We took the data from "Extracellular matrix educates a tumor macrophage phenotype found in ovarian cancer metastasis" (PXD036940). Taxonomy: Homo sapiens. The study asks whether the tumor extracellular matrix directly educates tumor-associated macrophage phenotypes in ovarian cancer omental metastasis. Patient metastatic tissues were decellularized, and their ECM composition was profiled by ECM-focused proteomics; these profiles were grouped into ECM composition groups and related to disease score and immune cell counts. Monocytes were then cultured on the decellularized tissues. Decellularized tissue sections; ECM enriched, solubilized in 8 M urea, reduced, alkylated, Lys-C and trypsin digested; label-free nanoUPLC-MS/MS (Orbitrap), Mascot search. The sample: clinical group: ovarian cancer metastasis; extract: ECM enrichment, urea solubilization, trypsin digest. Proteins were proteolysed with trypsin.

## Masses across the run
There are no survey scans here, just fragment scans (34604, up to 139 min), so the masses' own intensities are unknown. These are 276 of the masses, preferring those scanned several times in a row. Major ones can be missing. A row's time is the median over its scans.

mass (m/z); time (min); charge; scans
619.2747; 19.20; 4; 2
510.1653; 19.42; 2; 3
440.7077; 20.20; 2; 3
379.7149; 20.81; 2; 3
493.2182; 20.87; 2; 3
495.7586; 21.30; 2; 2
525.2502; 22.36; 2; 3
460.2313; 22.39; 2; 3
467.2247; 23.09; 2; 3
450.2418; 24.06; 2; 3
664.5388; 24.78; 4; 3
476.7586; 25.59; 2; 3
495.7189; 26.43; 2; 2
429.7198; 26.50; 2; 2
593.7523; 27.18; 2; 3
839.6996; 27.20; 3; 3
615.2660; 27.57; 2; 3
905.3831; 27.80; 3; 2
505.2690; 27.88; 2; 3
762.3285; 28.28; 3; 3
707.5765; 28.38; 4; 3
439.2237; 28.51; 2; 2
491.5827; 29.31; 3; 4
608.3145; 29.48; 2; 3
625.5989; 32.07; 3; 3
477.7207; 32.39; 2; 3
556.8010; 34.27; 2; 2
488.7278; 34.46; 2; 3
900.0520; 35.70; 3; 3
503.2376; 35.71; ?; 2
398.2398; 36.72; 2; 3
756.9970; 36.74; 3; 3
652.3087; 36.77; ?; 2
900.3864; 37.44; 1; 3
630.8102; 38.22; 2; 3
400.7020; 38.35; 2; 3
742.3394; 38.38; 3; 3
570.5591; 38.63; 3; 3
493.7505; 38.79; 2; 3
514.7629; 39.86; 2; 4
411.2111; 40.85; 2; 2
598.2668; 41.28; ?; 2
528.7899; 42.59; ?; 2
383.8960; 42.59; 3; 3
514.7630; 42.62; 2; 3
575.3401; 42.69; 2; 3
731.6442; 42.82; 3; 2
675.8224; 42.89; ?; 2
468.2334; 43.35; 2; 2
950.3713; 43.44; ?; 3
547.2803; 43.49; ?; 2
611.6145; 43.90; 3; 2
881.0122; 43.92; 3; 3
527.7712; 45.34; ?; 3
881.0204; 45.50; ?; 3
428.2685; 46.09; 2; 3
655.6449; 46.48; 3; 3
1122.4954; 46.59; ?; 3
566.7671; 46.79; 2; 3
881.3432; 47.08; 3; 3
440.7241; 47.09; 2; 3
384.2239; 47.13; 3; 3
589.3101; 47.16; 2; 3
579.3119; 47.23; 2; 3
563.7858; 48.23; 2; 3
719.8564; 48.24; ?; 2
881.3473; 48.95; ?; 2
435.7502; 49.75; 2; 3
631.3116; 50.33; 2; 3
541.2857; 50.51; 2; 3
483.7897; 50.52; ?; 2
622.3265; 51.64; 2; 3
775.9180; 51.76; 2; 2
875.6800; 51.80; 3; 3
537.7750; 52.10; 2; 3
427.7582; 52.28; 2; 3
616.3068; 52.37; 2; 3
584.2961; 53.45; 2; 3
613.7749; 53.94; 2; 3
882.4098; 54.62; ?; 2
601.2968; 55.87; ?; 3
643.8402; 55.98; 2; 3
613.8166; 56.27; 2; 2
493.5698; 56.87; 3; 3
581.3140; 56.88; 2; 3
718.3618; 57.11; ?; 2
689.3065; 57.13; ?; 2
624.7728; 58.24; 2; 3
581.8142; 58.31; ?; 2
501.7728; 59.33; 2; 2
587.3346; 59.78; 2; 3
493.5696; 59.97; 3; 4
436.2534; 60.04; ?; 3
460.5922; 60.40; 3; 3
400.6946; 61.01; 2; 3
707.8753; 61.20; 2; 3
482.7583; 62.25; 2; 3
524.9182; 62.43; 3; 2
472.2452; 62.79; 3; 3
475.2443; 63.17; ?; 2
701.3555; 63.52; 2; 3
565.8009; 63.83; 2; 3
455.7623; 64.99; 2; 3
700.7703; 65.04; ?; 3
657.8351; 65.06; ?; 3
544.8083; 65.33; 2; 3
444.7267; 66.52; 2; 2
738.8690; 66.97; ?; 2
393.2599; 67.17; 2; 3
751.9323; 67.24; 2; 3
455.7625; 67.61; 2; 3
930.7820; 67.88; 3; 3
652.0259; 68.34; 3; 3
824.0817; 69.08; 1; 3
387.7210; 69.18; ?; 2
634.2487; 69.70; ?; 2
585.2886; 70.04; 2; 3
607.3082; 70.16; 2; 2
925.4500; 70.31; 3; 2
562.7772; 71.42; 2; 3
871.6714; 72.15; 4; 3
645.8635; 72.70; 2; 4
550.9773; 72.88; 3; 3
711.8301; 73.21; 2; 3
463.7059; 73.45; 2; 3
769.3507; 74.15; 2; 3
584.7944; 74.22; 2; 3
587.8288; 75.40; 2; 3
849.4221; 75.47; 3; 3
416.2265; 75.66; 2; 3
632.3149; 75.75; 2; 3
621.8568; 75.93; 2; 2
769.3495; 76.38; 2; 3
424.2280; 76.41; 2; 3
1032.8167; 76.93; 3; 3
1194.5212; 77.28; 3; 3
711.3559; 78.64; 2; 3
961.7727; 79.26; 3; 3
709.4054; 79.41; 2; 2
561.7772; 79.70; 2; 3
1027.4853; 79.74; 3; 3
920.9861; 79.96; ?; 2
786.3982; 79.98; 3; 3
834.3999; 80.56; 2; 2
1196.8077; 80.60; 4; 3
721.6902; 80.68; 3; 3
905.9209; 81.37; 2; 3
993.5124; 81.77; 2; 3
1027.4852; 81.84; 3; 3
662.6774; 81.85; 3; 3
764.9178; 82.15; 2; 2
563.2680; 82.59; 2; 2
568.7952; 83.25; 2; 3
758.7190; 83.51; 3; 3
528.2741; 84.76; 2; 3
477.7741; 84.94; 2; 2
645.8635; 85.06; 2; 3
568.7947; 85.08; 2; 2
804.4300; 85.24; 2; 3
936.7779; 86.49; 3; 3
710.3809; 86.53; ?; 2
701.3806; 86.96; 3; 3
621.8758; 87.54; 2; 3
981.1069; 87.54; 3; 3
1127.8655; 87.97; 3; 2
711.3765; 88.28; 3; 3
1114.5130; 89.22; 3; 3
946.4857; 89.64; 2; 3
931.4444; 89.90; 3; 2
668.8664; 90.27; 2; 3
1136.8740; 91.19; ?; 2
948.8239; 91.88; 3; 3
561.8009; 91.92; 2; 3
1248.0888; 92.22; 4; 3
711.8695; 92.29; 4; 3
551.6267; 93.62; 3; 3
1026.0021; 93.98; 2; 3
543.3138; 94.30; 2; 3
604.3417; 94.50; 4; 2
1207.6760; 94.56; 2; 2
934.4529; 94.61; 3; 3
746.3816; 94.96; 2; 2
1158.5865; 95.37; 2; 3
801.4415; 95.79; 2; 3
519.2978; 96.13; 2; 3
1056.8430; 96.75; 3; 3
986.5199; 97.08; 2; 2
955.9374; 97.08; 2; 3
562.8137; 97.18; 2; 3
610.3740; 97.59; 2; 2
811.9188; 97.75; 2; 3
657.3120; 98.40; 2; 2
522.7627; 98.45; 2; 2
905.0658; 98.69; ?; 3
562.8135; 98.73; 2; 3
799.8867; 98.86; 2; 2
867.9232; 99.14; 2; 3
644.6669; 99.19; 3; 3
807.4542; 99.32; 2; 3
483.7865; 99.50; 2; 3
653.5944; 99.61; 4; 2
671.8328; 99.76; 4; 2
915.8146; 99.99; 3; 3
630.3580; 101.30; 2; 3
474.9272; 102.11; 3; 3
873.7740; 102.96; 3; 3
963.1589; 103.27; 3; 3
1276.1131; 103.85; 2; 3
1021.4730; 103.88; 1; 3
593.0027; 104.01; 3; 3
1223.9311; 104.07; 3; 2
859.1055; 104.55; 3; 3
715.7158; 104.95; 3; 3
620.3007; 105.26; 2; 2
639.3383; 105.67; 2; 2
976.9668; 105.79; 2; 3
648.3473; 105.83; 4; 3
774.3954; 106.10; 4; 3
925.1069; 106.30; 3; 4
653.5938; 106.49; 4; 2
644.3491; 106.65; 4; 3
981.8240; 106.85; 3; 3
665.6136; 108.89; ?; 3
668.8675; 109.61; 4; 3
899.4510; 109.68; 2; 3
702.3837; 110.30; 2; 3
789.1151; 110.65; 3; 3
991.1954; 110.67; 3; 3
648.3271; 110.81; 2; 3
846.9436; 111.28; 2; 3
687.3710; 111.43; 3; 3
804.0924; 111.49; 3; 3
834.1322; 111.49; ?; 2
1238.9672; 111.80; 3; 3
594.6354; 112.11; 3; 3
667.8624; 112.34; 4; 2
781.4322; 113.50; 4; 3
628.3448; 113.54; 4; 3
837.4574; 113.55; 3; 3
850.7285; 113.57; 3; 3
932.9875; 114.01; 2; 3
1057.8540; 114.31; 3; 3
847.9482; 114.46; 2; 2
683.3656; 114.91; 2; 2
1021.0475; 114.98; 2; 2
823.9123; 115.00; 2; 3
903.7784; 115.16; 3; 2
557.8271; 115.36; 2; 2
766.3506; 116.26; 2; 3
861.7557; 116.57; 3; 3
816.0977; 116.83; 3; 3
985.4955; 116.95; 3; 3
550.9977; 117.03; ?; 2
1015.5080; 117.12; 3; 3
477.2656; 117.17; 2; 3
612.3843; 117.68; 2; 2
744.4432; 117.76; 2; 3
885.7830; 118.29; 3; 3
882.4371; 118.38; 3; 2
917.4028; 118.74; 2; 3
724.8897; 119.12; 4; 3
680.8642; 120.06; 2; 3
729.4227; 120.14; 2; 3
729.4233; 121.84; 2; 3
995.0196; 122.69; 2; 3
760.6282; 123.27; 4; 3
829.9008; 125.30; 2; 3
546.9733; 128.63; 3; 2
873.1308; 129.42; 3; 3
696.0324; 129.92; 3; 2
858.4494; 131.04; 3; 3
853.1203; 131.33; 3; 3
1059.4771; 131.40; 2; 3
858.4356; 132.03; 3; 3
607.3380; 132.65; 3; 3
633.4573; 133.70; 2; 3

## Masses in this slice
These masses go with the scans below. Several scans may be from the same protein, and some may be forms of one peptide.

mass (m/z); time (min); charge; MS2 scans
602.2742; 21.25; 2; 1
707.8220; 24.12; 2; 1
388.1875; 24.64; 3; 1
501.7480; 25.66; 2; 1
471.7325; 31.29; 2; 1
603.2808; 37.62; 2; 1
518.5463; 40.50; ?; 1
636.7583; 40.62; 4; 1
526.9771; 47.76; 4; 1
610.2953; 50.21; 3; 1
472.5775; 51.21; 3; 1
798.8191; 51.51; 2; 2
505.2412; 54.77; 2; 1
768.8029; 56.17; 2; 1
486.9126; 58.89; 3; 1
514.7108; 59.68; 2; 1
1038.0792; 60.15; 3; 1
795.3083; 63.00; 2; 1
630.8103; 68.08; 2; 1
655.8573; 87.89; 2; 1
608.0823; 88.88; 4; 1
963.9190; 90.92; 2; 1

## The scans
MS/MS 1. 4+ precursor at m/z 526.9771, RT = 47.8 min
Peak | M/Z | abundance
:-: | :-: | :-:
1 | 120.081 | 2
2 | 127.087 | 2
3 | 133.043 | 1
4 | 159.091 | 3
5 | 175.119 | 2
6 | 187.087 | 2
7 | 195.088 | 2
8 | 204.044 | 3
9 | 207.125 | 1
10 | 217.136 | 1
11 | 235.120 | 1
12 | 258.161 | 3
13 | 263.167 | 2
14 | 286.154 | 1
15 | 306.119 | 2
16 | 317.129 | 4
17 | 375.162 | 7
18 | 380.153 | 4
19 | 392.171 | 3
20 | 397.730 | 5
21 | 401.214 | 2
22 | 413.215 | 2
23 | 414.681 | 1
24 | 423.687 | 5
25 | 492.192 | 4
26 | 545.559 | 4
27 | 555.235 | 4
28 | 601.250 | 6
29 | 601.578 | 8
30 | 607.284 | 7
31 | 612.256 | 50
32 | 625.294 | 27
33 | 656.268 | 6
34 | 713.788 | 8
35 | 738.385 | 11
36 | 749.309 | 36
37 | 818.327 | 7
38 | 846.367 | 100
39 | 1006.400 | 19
Peptide: VWQGHAN[Deamidated]ASFC[Carbamidomethyl]PHGYGC[Carbamidomethyl]R - 85%; else another sequence or form - 15%
From: Laminin subunit alpha-5 (LAMA5, O15230)
Peak identities: 175.119 (y1+), 392.171 (y3+), 555.235 (y4+), 612.256 (y5+), 749.309 (y6+), 375.162 (y6++), 846.367 (y7+), 423.687 (y7++), 1006.400 (y8+), 656.268 (y11++), 713.788 (y12++), 545.559 (y14+++), 286.154 (b2+), 258.161 (a2+), 195.088 (GH internal), 207.125 (PH-CO internal), 235.120 (PH internal), 492.192 (SFC[Carbamidomethyl]P internal), 120.081 (immonium F), 133.043 (immonium C(cam)), 159.091 (immonium W)

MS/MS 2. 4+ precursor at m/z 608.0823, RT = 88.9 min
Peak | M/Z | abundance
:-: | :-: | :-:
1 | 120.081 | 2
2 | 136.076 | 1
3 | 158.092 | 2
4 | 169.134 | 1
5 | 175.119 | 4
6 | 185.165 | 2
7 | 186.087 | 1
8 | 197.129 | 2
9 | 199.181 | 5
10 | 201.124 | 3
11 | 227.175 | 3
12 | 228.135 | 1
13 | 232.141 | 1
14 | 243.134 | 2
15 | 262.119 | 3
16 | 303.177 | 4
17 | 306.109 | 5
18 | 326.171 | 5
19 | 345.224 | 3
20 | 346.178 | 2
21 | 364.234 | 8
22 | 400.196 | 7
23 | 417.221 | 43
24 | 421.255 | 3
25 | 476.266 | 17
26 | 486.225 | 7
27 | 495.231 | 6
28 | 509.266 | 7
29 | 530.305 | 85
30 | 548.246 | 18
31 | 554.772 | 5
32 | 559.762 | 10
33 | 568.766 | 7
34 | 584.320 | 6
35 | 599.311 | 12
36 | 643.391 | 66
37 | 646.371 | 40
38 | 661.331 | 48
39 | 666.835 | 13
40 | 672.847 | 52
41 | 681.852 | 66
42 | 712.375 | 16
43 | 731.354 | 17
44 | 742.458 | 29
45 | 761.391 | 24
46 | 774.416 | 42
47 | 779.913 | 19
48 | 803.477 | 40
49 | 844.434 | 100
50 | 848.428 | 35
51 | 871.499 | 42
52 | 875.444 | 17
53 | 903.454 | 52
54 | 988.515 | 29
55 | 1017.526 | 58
Peptide: LLHGYQPAHPTFPVEVLINAGR - 99%
From: Laminin subunit alpha-5 (LAMA5, O15230)
Peak identities: 175.119 (y1+), 232.141 (y2+), 303.177 (y3+), 417.221 (y4+), 530.305 (y5+), 643.391 (y6+), 742.458 (y7+), 871.499 (y8+), 227.175 (b2+), 364.234 (b3+), 421.255 (b4+), 584.320 (b5+), 712.375 (b6+), 1017.526 (b9+), 509.266 (b9++), 681.852 (b12++), 779.913 (b14++), 844.434 (b15++), 158.092 (y1-NH3+), 400.196 (y4-NH3+), 599.311 (b11-H2O++), 672.847 (b12-H2O++), 199.181 (a2+), 169.134 (PV-CO internal), 186.087 (NA internal), 197.129 (PV internal), 228.135 (IN internal), 326.171 (PVE internal), 346.178 (PTF internal), 120.081 (immonium F), 136.076 (immonium Y)

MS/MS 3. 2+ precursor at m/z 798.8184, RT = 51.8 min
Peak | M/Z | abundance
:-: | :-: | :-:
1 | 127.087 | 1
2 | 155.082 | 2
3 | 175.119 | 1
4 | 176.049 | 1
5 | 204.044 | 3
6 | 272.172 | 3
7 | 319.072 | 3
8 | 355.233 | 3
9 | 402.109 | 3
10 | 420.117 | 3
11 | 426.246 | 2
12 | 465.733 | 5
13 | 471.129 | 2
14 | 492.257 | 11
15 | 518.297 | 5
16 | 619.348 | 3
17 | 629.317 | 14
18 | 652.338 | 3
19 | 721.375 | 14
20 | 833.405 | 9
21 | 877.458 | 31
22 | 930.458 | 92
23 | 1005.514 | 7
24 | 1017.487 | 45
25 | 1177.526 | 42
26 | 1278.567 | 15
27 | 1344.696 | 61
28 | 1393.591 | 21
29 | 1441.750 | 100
Peptide: [Carbamyl]-C[Carbamidomethyl]DTC[Carbamidomethyl]SPGFHGYPR - 90%
From: Laminin subunit alpha-5 (LAMA5, O15230)
Peak identities: 175.119 (y1+), 272.172 (y2+), 492.257 (y4+), 629.317 (y5+), 833.405 (y7+), 930.458 (y8+), 465.733 (y8++), 1017.487 (y9+), 1177.526 (y10+), 1278.567 (y11+), 1393.591 (y12+), 204.044 (b1+), 319.072 (b2+), 420.117 (b3+), 402.109 (b3-H2O+), 176.049 (a1+), 127.087 (PG-CO internal), 155.082 (PG internal)

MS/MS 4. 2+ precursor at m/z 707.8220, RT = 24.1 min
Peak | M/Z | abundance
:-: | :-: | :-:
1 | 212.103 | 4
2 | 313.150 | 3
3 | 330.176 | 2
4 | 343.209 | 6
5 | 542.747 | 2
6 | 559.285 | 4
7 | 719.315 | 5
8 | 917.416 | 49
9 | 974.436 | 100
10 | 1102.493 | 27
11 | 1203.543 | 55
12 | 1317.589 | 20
Peptide: PNTQGPTC[Carbamidomethyl]SEPAR - 99%
From: Laminin subunit alpha-5 (LAMA5, O15230)
Peak identities: 343.209 (y3+), 559.285 (y5+), 719.315 (y6+), 917.416 (y8+), 974.436 (y9+), 1102.493 (y10+), 1203.543 (y11+), 1317.589 (y12+), 212.103 (b2+), 313.150 (b3+), 542.747 (y10-H2O++)

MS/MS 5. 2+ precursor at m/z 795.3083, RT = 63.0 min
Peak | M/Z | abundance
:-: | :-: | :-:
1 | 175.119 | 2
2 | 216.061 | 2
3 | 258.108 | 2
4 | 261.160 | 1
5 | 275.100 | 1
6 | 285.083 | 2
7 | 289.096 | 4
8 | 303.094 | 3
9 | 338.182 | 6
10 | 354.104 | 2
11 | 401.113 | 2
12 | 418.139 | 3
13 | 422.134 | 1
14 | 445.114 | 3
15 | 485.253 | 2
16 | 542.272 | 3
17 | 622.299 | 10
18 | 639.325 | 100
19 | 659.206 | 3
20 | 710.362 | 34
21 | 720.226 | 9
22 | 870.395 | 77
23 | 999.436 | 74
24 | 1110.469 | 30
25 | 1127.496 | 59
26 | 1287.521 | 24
Peptide: [Carbamyl]-GDSC[Carbamidomethyl]QEC[Carbamidomethyl]APGFYR - 85%; else another sequence or form - 15%
From: Laminin subunit alpha-5 (LAMA5, O15230)
Peak identities: 175.119 (y1+), 338.182 (y2+), 485.253 (y3+), 542.272 (y4+), 639.325 (y5+), 710.362 (y6+), 870.395 (y7+), 999.436 (y8+), 1127.496 (y9+), 1287.521 (y10+), 216.061 (b2+), 303.094 (b3+), 720.226 (b6+), 622.299 (y5-NH3+), 1110.469 (y9-NH3+), 285.083 (b3-H2O+), 445.114 (b4-H2O+), 275.100 (a3+), 258.108 (QE internal), 289.096 (C[Carbamidomethyl]Q internal), 418.139 (C[Carbamidomethyl]QE internal)

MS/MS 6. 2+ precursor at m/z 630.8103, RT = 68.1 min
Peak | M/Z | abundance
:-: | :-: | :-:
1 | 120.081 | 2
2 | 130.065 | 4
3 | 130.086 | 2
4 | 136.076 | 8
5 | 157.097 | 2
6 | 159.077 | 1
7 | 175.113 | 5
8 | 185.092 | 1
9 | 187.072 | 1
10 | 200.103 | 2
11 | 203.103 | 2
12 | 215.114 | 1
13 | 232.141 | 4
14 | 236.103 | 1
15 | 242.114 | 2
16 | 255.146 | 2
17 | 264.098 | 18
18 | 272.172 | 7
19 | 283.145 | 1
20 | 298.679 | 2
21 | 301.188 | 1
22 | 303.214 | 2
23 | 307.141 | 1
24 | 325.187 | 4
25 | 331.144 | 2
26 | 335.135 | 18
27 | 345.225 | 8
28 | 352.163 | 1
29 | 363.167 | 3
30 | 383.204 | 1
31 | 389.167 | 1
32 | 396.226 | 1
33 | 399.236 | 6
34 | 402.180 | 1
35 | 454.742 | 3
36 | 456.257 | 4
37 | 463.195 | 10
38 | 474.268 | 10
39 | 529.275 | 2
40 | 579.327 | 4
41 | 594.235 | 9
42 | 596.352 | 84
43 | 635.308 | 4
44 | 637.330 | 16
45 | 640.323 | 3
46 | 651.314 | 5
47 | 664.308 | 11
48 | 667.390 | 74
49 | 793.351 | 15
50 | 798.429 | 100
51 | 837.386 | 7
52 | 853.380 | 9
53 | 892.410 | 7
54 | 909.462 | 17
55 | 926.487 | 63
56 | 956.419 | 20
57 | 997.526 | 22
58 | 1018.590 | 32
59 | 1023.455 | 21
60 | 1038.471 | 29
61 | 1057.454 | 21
Peptide: [Carbamyl]-GYAQMAPVQPR - 90%
From: Laminin subunit alpha-5 (LAMA5, O15230)
Peak identities: 272.172 (y2+), 596.352 (y5+), 298.679 (y5++), 667.390 (y6+), 798.429 (y7+), 926.487 (y8+), 997.526 (y9+), 264.098 (b2+), 335.135 (b3+), 463.195 (b4+), 594.235 (b5+), 255.146 (y2-NH3+), 383.204 (y3-NH3+), 579.327 (y5-NH3+), 909.462 (y8-NH3+), 236.103 (a2+), 307.141 (a3+), 200.103 (AQ internal), 325.187 (PVQ internal), 331.144 (AQM internal), 363.167 (YAQ internal), 396.226 (APVQ internal), 402.180 (AQMA internal), 136.076 (immonium Y)

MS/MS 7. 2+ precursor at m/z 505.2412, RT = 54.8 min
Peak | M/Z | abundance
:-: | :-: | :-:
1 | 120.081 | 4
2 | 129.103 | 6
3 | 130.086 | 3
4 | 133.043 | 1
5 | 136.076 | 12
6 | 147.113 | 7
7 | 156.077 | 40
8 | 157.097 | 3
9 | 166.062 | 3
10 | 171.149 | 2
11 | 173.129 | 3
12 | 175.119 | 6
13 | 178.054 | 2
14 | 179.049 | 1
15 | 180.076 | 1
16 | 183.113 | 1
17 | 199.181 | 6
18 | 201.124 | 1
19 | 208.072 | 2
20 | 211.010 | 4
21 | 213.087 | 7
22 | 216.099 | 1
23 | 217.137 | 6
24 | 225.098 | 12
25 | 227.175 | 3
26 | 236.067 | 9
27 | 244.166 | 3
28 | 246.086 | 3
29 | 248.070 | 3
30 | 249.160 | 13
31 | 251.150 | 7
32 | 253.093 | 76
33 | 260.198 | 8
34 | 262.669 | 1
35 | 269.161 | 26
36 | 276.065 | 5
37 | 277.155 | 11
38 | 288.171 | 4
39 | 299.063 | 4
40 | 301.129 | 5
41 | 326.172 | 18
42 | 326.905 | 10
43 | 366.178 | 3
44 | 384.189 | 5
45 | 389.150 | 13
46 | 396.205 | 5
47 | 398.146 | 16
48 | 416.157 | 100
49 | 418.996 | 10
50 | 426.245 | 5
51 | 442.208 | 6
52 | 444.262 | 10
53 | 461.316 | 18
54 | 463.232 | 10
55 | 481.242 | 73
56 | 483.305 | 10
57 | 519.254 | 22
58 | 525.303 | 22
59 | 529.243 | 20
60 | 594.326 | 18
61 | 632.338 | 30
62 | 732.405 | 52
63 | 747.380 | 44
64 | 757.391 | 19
Peptide: DHYLPDLH - 99%
From: Laminin subunit alpha-5 (LAMA5, O15230)
Peak identities: 156.077 (y1+), 269.161 (y2+), 384.189 (y3+), 481.242 (y4+), 594.326 (y5+), 757.391 (y6+), 253.093 (b2+), 416.157 (b3+), 529.243 (b4+), 251.150 (y2-H2O+), 366.178 (y3-H2O+), 463.232 (y4-H2O+), 398.146 (b3-H2O+), 225.098 (a2+), 213.087 (PD internal), 249.160 (YL-CO internal), 277.155 (YL internal), 301.129 (HY internal), 326.172 (LPD internal), 136.076 (immonium Y)

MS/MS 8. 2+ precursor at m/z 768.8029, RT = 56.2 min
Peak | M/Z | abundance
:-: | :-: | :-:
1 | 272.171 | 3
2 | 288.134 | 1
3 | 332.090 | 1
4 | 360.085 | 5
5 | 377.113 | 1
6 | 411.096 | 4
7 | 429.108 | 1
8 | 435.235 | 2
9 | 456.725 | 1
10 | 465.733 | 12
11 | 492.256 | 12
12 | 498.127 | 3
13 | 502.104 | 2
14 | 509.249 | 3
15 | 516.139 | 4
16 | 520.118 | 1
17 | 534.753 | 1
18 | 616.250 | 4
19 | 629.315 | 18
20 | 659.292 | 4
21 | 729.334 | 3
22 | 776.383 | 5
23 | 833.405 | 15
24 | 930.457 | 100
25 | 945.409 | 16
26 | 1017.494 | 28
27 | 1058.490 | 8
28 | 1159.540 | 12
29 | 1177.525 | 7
Compared with scan 3, this peptide measures about 60.03 Da lighter. The peaks in common include scan 3's y2+, y4+, y5+, y7+, y8+, y8++, y9+ and y10+. Moved by the same mass: scan 3's b3+ to 360.085.
Peptide: C[Pyro-carbamidomethyl]DTC[Carbamidomethyl]SPGFHGYPR - 70%; else another sequence or form - 30%
From: Laminin subunit alpha-5 (LAMA5, O15230), if the peptide is right
Peak identities: 272.171 (y2+), 435.235 (y3+), 492.256 (y4+), 629.315 (y5+), 776.383 (y6+), 833.405 (y7+), 930.457 (y8+), 465.733 (y8++), 1017.494 (y9+), 509.249 (y9++), 1177.525 (y10+), 360.085 (b3+), 520.118 (b4+), 502.104 (b4-H2O+), 332.090 (a3+), 377.113 (DTC[Carbamidomethyl] internal), 659.292 (PGFHGY internal)

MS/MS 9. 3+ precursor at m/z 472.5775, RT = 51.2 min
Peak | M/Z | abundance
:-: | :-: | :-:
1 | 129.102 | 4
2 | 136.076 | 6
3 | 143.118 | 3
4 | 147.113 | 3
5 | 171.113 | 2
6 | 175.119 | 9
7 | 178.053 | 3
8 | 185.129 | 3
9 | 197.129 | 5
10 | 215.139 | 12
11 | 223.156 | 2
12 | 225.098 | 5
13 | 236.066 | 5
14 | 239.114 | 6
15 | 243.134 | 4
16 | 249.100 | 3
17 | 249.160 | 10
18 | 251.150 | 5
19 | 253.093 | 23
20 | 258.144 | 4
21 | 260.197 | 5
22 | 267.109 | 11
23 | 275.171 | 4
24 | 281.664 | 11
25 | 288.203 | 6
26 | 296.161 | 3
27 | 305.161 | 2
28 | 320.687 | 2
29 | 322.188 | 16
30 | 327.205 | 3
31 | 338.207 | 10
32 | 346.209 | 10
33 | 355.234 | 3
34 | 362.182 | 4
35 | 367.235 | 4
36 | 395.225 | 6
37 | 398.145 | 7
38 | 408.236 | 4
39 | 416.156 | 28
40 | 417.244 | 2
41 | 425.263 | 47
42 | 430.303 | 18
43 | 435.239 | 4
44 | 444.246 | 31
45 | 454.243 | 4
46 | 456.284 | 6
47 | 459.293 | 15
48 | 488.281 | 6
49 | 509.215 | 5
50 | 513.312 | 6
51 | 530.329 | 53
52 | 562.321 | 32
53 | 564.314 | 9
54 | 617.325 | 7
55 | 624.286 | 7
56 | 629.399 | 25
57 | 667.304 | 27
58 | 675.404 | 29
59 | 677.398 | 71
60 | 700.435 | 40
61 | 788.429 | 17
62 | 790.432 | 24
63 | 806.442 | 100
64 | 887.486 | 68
Relative to scan 7, this peptide measures about 406.24 Da heavier. Recurring here: scan 7's b2+ and b3+. Moved by the same mass: that scan's y1+ to 562.321 (y4+ here), y2+ to 675.404 (y5+ here), y3+ to 790.432 (y6+ here), y4+ to 887.486 (y7+ here).
Peptide: DHYLPDLHHLR - 99%
From: Laminin subunit alpha-5 (LAMA5, O15230)
Peak identities: 175.119 (y1+), 288.203 (y2+), 425.263 (y3+), 562.321 (y4+), 281.664 (y4++), 675.404 (y5+), 338.207 (y5++), 790.432 (y6+), 887.486 (y7+), 444.246 (y7++), 253.093 (b2+), 416.156 (b3+), 408.236 (y3-NH3+), 435.239 (y7-H2O++), 398.145 (b3-H2O+), 225.098 (a2+), 136.076 (immonium Y)

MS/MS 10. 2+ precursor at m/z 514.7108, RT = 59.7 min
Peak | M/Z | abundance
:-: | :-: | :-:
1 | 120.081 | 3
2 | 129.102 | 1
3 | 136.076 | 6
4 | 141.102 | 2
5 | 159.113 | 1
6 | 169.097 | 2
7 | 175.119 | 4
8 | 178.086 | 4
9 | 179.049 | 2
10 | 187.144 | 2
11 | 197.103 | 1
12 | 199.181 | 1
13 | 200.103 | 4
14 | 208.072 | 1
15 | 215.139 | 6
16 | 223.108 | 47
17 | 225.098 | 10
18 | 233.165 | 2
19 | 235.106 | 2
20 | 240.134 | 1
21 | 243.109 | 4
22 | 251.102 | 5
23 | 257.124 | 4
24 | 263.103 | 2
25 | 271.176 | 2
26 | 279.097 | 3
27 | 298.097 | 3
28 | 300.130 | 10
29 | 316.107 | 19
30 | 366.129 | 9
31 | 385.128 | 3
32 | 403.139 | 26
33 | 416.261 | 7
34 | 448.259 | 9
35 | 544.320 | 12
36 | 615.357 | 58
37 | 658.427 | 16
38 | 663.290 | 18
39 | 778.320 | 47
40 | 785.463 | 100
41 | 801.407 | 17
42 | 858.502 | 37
Peptide: SYDFISHC[Carbamidomethyl] - 98%
From: Laminin subunit alpha-5 (LAMA5, O15230)
Peak identities: 179.049 (y1+), 316.107 (y2+), 403.139 (y3+), 663.290 (y5+), 778.320 (y6+), 251.102 (b2+), 366.129 (b3+), 298.097 (y2-H2O+), 385.128 (y3-H2O+), 223.108 (a2+), 120.081 (immonium F), 136.076 (immonium Y)

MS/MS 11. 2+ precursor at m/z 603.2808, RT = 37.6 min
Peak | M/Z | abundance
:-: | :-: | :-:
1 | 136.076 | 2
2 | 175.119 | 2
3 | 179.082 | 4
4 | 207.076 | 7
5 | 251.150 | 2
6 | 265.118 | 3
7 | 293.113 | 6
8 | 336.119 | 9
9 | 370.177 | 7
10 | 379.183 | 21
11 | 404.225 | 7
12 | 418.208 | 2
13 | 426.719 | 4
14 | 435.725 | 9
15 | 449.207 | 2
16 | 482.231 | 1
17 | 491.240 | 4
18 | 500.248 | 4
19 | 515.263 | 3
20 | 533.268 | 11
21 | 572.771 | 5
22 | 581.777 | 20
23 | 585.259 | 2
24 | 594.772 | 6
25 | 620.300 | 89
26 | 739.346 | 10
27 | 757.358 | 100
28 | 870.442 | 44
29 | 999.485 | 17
Peptide: [Carbamyl]-YELHSETQR - 85%; else another sequence or form - 15%
From: Laminin subunit alpha-5 (LAMA5, O15230)
Peak identities: 175.119 (y1+), 404.225 (y3+), 533.268 (y4+), 620.300 (y5+), 757.358 (y6+), 379.183 (y6++), 870.442 (y7+), 435.725 (y7++), 999.485 (y8+), 500.248 (y8++), 207.076 (b1+), 336.119 (b2+), 449.207 (b3+), 515.263 (y4-H2O+), 739.346 (y6-H2O+), 370.177 (y6-H2O++), 426.719 (y7-H2O++), 491.240 (y8-H2O++), 179.082 (a1+), 594.772 (precursor-NH3++), 251.150 (LH internal), 136.076 (immonium Y)

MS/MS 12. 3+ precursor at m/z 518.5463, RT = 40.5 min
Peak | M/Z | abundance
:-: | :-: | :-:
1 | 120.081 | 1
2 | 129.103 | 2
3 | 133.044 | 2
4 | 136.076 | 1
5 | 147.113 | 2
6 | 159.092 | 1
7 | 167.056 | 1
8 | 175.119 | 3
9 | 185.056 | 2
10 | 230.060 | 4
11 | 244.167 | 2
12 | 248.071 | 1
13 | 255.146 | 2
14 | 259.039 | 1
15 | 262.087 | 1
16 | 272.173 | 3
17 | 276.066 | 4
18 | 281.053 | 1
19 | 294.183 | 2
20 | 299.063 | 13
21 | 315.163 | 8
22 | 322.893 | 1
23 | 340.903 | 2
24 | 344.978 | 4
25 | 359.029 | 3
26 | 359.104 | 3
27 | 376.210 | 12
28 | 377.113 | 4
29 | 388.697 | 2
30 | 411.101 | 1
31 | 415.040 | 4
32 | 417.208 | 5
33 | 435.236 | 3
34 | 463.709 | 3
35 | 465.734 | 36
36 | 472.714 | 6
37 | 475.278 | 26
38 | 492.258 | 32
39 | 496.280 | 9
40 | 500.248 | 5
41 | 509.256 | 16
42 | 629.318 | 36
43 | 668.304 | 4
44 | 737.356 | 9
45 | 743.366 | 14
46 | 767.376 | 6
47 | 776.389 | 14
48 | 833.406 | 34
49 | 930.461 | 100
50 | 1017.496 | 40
Compared with scan 3, this peptide measures about 43.01 Da lighter. Recurring here: that scan's y1+, y2+, y4+, y5+, y7+, y8+, y8++ and y9+. Moved by the same mass: scan 3's b2+ to 276.066, b3+ to 377.113.
Peptide: C[Carbamidomethyl]DTC[Carbamidomethyl]SPGFHGYPR - 99%
From: Laminin subunit alpha-5 (LAMA5, O15230)
Peak identities: 175.119 (y1+), 272.173 (y2+), 435.236 (y3+), 492.258 (y4+), 629.318 (y5+), 315.163 (y5++), 776.389 (y6+), 388.697 (y6++), 833.406 (y7+), 417.208 (y7++), 930.461 (y8+), 465.734 (y8++), 1017.496 (y9+), 276.066 (b2+), 377.113 (b3+), 255.146 (y2-NH3+), 500.248 (y9-H2O++), 359.104 (b3-H2O+), 133.044 (a1+), 248.071 (a2+), 262.087 (TC[Carbamidomethyl] internal), 120.081 (immonium F), 136.076 (immonium Y)

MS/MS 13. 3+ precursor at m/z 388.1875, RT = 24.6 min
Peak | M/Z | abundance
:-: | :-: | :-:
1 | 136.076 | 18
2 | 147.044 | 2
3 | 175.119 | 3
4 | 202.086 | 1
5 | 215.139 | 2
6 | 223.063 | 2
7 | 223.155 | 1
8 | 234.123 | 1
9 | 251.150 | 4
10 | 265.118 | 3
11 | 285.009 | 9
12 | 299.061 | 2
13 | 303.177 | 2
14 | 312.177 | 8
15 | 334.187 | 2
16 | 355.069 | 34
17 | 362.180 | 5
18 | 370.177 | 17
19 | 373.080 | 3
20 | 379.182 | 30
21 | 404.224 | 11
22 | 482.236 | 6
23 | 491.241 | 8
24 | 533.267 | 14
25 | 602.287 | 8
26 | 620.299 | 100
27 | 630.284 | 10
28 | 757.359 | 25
Against scan 11, the neutral mass is about 43.01 Da lighter. Shared peaks include that scan's y1+, y3+, y4+, y5+, y6+ and y6++.
Peptide: YELHSETQR - 99%
From: Laminin subunit alpha-5 (LAMA5, O15230)
Peak identities: 175.119 (y1+), 303.177 (y2+), 404.224 (y3+), 533.267 (y4+), 620.299 (y5+), 757.359 (y6+), 379.182 (y6++), 630.284 (b5+), 602.287 (y5-H2O+), 370.177 (y6-H2O++), 491.241 (y8-H2O++), 265.118 (a2+), 223.155 (LH-CO internal), 251.150 (LH internal), 136.076 (immonium Y)

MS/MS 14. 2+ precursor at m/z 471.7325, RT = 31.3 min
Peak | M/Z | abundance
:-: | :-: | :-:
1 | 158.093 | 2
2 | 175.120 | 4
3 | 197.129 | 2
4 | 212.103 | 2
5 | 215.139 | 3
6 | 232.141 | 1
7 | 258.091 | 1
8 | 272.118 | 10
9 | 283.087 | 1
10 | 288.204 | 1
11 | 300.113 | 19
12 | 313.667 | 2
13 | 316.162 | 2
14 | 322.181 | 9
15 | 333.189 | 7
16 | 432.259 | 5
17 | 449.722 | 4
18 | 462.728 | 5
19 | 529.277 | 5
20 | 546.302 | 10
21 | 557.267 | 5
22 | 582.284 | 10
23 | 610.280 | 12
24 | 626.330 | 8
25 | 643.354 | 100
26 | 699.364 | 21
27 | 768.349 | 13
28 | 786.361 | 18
Peptide: C[Pyro-carbamidomethyl]RPNVTGR - 75%; else another sequence or form - 25%
From: Laminin subunit alpha-5 (LAMA5, O15230), if the peptide is right
Peak identities: 175.120 (y1+), 232.141 (y2+), 333.189 (y3+), 432.259 (y4+), 546.302 (y5+), 643.354 (y6+), 322.181 (y6++), 300.113 (b2+), 610.280 (b5+), 768.349 (b7+), 158.093 (y1-NH3+), 316.162 (y3-NH3+), 529.277 (y5-NH3+), 626.330 (y6-NH3+), 313.667 (y6-NH3++), 283.087 (b2-NH3+), 272.118 (a2+), 582.284 (a5+), 462.728 (precursor-H2O++), 212.103 (PN internal)

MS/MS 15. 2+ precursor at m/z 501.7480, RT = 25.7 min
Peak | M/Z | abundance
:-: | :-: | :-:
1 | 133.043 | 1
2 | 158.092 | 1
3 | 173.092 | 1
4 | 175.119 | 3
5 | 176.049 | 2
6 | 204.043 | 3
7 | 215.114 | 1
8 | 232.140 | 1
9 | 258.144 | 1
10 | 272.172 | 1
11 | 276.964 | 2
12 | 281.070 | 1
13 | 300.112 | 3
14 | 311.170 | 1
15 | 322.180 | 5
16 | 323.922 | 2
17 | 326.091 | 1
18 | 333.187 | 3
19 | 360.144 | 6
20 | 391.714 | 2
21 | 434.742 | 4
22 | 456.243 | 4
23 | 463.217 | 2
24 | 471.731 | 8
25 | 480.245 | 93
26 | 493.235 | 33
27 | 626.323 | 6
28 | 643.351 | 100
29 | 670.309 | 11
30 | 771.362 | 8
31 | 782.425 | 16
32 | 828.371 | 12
Peptide: [Carbamyl]-C[Carbamidomethyl]RPNVTGR - 90%
From: Laminin subunit alpha-5 (LAMA5, O15230)
Peak identities: 175.119 (y1+), 232.140 (y2+), 333.187 (y3+), 643.351 (y6+), 322.180 (y6++), 204.043 (b1+), 360.144 (b2+), 670.309 (b5+), 771.362 (b6+), 828.371 (b7+), 158.092 (y1-NH3+), 215.114 (y2-NH3+), 626.323 (y6-NH3+), 782.425 (y7-NH3+), 391.714 (y7-NH3++), 176.049 (a1+), 493.235 (precursor-NH3++), 258.144 (VTG internal), 311.170 (PNV internal), 133.043 (immonium C(cam))

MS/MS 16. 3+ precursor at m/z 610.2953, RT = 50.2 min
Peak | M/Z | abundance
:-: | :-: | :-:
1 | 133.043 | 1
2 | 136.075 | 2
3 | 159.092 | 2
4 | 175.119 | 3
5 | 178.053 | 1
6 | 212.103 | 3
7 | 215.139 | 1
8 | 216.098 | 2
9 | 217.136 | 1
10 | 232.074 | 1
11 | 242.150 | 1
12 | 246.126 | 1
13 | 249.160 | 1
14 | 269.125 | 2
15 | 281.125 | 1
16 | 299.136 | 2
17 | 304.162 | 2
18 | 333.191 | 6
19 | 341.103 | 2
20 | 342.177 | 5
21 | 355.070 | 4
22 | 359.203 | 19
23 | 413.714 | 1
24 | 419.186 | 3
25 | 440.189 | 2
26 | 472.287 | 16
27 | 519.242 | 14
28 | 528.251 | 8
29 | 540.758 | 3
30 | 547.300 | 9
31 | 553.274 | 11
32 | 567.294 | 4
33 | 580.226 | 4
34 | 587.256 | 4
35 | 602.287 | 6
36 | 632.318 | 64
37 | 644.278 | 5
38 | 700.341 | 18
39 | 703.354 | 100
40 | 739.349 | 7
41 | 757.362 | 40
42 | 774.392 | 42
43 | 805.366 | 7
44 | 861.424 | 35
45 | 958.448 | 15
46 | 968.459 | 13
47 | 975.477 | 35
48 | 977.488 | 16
Peptide: ISSHGAFGPNSAAC[Carbamidomethyl]LPSR - 99%
From: Laminin subunit alpha-5 (LAMA5, O15230)
Peak identities: 175.119 (y1+), 359.203 (y3+), 472.287 (y4+), 632.318 (y5+), 703.354 (y6+), 774.392 (y7+), 861.424 (y8+), 553.274 (b6+), 700.341 (b7+), 757.362 (b8+), 968.459 (b10+), 528.251 (b11++), 342.177 (y3-NH3+), 958.448 (y9-NH3+), 739.349 (b8-H2O+), 519.242 (b11-H2O++), 212.103 (PN internal), 232.074 (AC[Carbamidomethyl] internal), 269.125 (GPN internal), 281.125 (PNS-H2O internal), 299.136 (PNS internal), 133.043 (immonium C(cam))

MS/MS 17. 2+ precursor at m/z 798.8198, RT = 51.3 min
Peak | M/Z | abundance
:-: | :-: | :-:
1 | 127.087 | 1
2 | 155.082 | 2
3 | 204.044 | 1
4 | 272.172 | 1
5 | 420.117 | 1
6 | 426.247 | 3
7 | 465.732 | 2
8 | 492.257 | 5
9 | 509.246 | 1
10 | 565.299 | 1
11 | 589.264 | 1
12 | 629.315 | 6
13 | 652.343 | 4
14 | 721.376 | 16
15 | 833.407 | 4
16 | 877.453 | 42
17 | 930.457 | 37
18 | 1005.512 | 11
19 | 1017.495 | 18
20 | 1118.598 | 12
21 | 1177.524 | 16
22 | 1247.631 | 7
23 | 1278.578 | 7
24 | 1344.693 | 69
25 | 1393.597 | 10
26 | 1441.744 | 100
The same precursor as scan 3. Shared peaks include that scan's y5+, y7+, y8+, y8++, y9+, y10+, y11+ and y12+.
Peptide: [Carbamyl]-C[Carbamidomethyl]DTC[Carbamidomethyl]SPGFHGYPR - 90%
From: Laminin subunit alpha-5 (LAMA5, O15230)
Peak identities: 272.172 (y2+), 492.257 (y4+), 629.315 (y5+), 833.407 (y7+), 930.457 (y8+), 465.732 (y8++), 1017.495 (y9+), 509.246 (y9++), 1177.524 (y10+), 589.264 (y10++), 1278.578 (y11+), 1393.597 (y12+), 204.044 (b1+), 420.117 (b3+)

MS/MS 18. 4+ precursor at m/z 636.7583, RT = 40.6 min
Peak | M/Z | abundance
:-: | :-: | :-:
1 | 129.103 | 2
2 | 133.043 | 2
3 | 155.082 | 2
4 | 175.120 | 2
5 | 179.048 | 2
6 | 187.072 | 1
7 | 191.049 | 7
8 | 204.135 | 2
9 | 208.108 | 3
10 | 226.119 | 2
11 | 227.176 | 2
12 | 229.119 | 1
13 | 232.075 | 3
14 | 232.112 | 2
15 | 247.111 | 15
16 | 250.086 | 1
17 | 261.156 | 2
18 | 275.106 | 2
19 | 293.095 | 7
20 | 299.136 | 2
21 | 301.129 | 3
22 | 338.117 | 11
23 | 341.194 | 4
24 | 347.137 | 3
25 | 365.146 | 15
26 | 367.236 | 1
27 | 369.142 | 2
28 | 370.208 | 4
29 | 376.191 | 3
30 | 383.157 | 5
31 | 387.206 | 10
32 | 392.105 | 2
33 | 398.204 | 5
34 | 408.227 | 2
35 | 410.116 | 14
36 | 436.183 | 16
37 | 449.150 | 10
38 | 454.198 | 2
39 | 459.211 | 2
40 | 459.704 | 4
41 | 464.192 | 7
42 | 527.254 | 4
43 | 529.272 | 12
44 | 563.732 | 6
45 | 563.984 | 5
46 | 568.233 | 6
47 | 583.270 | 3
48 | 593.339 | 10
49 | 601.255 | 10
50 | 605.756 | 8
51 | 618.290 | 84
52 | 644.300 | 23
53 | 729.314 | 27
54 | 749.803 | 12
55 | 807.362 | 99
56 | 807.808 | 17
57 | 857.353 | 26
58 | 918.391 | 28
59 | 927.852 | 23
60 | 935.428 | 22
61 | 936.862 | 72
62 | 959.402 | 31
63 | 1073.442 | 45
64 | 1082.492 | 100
Peptide: C[Carbamidomethyl]LPGSGVC[Carbamidomethyl]VDC[Carbamidomethyl]Q[Deamidated]HNTEGAHC[Carbamidomethyl]ER - 30%; else another sequence or form - 70%
From: Laminin subunit alpha-5 (LAMA5, O15230), if the peptide is right
Peak identities: 175.120 (y1+), 464.192 (y3+), 601.255 (y4+), 301.129 (y4++), 729.314 (y6+), 959.402 (y8+), 1073.442 (y9+), 605.756 (y10++), 807.808 (y13++), 857.353 (y14++), 936.862 (b17++), 927.852 (b17-H2O++), 133.043 (a1+), 299.136 (PGSG internal), 398.204 (PGSGV internal)

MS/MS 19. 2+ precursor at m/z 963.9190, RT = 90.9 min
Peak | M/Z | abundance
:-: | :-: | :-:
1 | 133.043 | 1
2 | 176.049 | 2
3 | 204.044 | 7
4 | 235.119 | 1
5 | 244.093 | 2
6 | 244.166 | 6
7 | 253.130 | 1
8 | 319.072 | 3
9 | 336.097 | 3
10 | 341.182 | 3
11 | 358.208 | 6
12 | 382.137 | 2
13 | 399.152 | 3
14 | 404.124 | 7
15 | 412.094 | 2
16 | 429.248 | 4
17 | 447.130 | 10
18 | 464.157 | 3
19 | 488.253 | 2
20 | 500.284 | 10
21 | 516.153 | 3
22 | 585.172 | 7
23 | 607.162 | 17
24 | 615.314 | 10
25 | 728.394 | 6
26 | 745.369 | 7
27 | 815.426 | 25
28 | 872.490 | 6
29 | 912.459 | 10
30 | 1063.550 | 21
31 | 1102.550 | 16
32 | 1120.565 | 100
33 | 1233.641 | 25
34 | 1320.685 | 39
Peptide: [Carbamyl]-C[Carbamidomethyl]DQC[Carbamidomethyl]SLGTFSLDAANPK - 90%
From: Laminin subunit alpha-5 (LAMA5, O15230)
Peak identities: 244.166 (y2+), 358.208 (y3+), 429.248 (y4+), 500.284 (y5+), 615.314 (y6+), 728.394 (y7+), 815.426 (y8+), 1063.550 (y10+), 1120.565 (y11+), 1233.641 (y12+), 1320.685 (y13+), 204.044 (b1+), 319.072 (b2+), 447.130 (b3+), 607.162 (b4+), 341.182 (y3-NH3+), 1102.550 (y11-H2O+), 176.049 (a1+), 244.093 (DQ internal), 404.124 (DQC[Carbamidomethyl] internal), 133.043 (immonium C(cam))

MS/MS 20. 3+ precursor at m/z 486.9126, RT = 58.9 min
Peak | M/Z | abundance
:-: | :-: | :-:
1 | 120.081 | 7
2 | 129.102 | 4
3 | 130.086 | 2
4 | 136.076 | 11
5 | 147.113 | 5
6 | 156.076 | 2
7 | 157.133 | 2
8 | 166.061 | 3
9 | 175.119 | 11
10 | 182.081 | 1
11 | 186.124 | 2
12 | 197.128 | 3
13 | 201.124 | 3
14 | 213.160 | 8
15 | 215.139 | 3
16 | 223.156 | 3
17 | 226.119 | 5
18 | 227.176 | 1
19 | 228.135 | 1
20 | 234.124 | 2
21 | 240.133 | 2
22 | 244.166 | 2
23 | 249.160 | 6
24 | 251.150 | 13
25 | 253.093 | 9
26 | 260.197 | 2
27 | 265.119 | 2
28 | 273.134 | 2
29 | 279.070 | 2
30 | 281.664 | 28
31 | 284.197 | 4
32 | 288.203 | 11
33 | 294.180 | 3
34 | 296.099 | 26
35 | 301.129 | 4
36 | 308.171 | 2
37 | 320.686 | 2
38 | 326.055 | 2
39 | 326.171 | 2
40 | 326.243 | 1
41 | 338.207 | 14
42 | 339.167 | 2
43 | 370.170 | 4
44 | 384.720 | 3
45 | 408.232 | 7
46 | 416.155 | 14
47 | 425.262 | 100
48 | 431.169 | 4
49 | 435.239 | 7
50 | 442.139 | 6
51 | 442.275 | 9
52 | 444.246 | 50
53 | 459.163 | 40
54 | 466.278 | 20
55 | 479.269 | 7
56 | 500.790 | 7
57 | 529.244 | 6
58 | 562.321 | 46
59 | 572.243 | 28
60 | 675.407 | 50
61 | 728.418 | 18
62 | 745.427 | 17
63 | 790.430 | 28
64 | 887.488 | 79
Compared with scan 9, the neutral mass is about 43.01 Da heavier. Shared peaks include that scan's y3+, y4+, y4++, y5+, y5++, y6+, y7+ and y7++. Moved by the same mass: scan 9's b2+ to 296.099, b3+ to 459.163.
Peptide: [Carbamyl]-DHYLPDLHHLR - 90%
From: Laminin subunit alpha-5 (LAMA5, O15230)
Peak identities: 175.119 (y1+), 288.203 (y2+), 425.262 (y3+), 562.321 (y4+), 281.664 (y4++), 675.407 (y5+), 338.207 (y5++), 790.430 (y6+), 887.488 (y7+), 444.246 (y7++), 500.790 (y8++), 296.099 (b2+), 459.163 (b3+), 572.243 (b4+), 408.232 (y3-NH3+), 435.239 (y7-H2O++), 431.169 (a3+), 223.156 (LH-CO internal), 251.150 (LH internal), 273.134 (HY-CO internal), 301.129 (HY internal), 326.171 (LPD internal), 136.076 (immonium Y)

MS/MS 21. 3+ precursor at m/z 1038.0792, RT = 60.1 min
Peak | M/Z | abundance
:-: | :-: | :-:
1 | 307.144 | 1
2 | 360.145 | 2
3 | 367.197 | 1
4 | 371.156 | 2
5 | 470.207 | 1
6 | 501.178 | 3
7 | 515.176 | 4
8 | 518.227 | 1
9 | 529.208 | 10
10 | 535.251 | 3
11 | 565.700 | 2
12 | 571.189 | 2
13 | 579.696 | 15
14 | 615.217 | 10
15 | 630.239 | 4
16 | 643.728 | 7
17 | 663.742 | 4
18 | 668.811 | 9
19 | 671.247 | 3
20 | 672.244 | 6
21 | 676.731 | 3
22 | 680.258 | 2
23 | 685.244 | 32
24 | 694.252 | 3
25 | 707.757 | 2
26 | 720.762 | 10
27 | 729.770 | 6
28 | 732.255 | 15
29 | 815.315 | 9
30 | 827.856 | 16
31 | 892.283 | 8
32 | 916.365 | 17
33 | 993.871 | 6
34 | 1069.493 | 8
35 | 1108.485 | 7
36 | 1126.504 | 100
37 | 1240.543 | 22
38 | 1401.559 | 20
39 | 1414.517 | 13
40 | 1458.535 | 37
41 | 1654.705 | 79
Peptide: [Carbamyl]-C[Carbamidomethyl]RPC[Carbamidomethyl]DC[Carbamidomethyl]HEAGTAPGVC[Carbamidomethyl]DPLTGQC[Carbamidomethyl]YC[Carbamidomethyl]K - 90%
From: Laminin subunit alpha-5 (LAMA5, O15230)
Peak identities: 307.144 (y2+), 470.207 (y3+), 630.239 (y4+), 815.315 (y6+), 916.365 (y7+), 1126.504 (y9+), 1401.559 (y11+), 1654.705 (y14+), 827.856 (y14++), 360.145 (b2+), 732.255 (b5+), 892.283 (b6+), 515.176 (b7++), 579.696 (b8++), 615.217 (b9++), 643.728 (b10++), 694.252 (b11++), 1458.535 (b12+), 729.770 (b12++), 993.871 (b17++), 1108.485 (y9-H2O+), 571.189 (b8-NH3++), 685.244 (b11-H2O++), 720.762 (b12-H2O++), 529.208 (PGVC[Carbamidomethyl]D internal)

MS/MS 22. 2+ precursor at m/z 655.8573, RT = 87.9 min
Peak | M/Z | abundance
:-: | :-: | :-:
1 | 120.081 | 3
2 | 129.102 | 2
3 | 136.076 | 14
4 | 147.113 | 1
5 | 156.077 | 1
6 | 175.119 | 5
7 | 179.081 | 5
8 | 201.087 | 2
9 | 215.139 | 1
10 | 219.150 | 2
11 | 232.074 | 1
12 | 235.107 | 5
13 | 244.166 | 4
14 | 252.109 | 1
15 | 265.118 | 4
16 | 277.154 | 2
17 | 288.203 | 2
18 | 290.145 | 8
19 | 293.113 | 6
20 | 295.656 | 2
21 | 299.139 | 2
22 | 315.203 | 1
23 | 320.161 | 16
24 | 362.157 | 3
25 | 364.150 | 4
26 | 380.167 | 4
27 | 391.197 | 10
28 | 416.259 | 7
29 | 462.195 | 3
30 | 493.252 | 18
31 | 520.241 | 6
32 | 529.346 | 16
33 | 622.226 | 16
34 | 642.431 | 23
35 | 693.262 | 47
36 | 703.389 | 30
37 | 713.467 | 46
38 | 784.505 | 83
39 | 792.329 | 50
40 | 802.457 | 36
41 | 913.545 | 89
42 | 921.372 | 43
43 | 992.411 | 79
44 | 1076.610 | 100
Peptide: AYYEAALLQLR - 99%
From: Laminin subunit alpha-5 (LAMA5, O15230)
Peak identities: 175.119 (y1+), 288.203 (y2+), 416.259 (y3+), 529.346 (y4+), 642.431 (y5+), 713.467 (y6+), 784.505 (y7+), 913.545 (y8+), 1076.610 (y9+), 235.107 (b2+), 201.087 (EA internal), 265.118 (YE-CO internal), 293.113 (YE internal), 364.150 (YEA internal), 136.076 (immonium Y)

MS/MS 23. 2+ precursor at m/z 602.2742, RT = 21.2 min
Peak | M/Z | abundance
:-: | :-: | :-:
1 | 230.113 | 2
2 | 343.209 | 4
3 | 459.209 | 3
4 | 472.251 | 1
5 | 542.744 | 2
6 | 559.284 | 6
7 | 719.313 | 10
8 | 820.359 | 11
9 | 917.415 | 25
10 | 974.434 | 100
Relative to scan 4, this peptide measures about 211.10 Da lighter. Recurring here: that scan's y3+, y5+, y6+, y8+ and y9+.
Peptide: TQGPTC[Carbamidomethyl]SEPAR - 99%
From: Laminin subunit alpha-5 (LAMA5, O15230)
Peak identities: 343.209 (y3+), 472.251 (y4+), 559.284 (y5+), 719.313 (y6+), 820.359 (y7+), 917.415 (y8+), 459.209 (y8++), 974.434 (y9+), 230.113 (b2+), 542.744 (y10-H2O++)

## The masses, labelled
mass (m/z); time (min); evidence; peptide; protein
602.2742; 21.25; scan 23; TQGPTC[Carbamidomethyl]SEPAR; LAMA5
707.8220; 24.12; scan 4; PNTQGPTC[Carbamidomethyl]SEPAR; LAMA5
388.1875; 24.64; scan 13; YELHSETQR; LAMA5
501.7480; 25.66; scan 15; [Carbamyl]-C[Carbamidomethyl]RPNVTGR; LAMA5
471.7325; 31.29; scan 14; C[Pyro-carbamidomethyl]RPNVTGR (uncertain); LAMA5, if the peptide is right
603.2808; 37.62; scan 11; [Carbamyl]-YELHSETQR; LAMA5
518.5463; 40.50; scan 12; C[Carbamidomethyl]DTC[Carbamidomethyl]SPGFHGYPR; LAMA5
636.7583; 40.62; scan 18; C[Carbamidomethyl]LPGSGVC[Carbamidomethyl]VDC[Carbamidomethyl]Q[Deamidated]HNTEGAHC[Carbamidomethyl]ER (only a guess); LAMA5, if the peptide is right
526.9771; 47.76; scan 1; VWQGHAN[Deamidated]ASFC[Carbamidomethyl]PHGYGC[Carbamidomethyl]R; LAMA5
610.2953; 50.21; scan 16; ISSHGAFGPNSAAC[Carbamidomethyl]LPSR; LAMA5
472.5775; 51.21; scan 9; DHYLPDLHHLR; LAMA5
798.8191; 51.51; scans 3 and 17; [Carbamyl]-C[Carbamidomethyl]DTC[Carbamidomethyl]SPGFHGYPR; LAMA5
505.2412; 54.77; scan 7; DHYLPDLH; LAMA5
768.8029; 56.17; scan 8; C[Pyro-carbamidomethyl]DTC[Carbamidomethyl]SPGFHGYPR (uncertain); LAMA5, if the peptide is right
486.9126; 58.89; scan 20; [Carbamyl]-DHYLPDLHHLR; LAMA5
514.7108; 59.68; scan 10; SYDFISHC[Carbamidomethyl]; LAMA5
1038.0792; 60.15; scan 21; [Carbamyl]-C[Carbamidomethyl]RPC[Carbamidomethyl]DC[Carbamidomethyl]HEAGTAPGVC[Carbamidomethyl]DPLTGQC[Carbamidomethyl]YC[Carbamidomethyl]K; LAMA5
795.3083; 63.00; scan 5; [Carbamyl]-GDSC[Carbamidomethyl]QEC[Carbamidomethyl]APGFYR; LAMA5
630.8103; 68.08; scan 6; [Carbamyl]-GYAQMAPVQPR; LAMA5
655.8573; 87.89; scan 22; AYYEAALLQLR; LAMA5
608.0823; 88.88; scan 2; LLHGYQPAHPTFPVEVLINAGR; LAMA5
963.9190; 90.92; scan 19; [Carbamyl]-C[Carbamidomethyl]DQC[Carbamidomethyl]SLGTFSLDAANPK; LAMA5

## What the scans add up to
- Scans 1, 2, 3, 4, 5, 6, 7, 9, 10, 11, 12, 13, 15, 16, 17, 19, 20, 21, 22 and 23: 16 peptides of Laminin subunit alpha-5 (LAMA5, O15230). These scans cover residues 852-875, 905-915, 1016-1026, 1207-1224, 1302-1341, 1397-1404, 1552-1559, 1561-1599, 1607-1623, 1714-1722 and 1839-1851 of its 3695 residues. Scans 8, 14 and 18 may belong here too.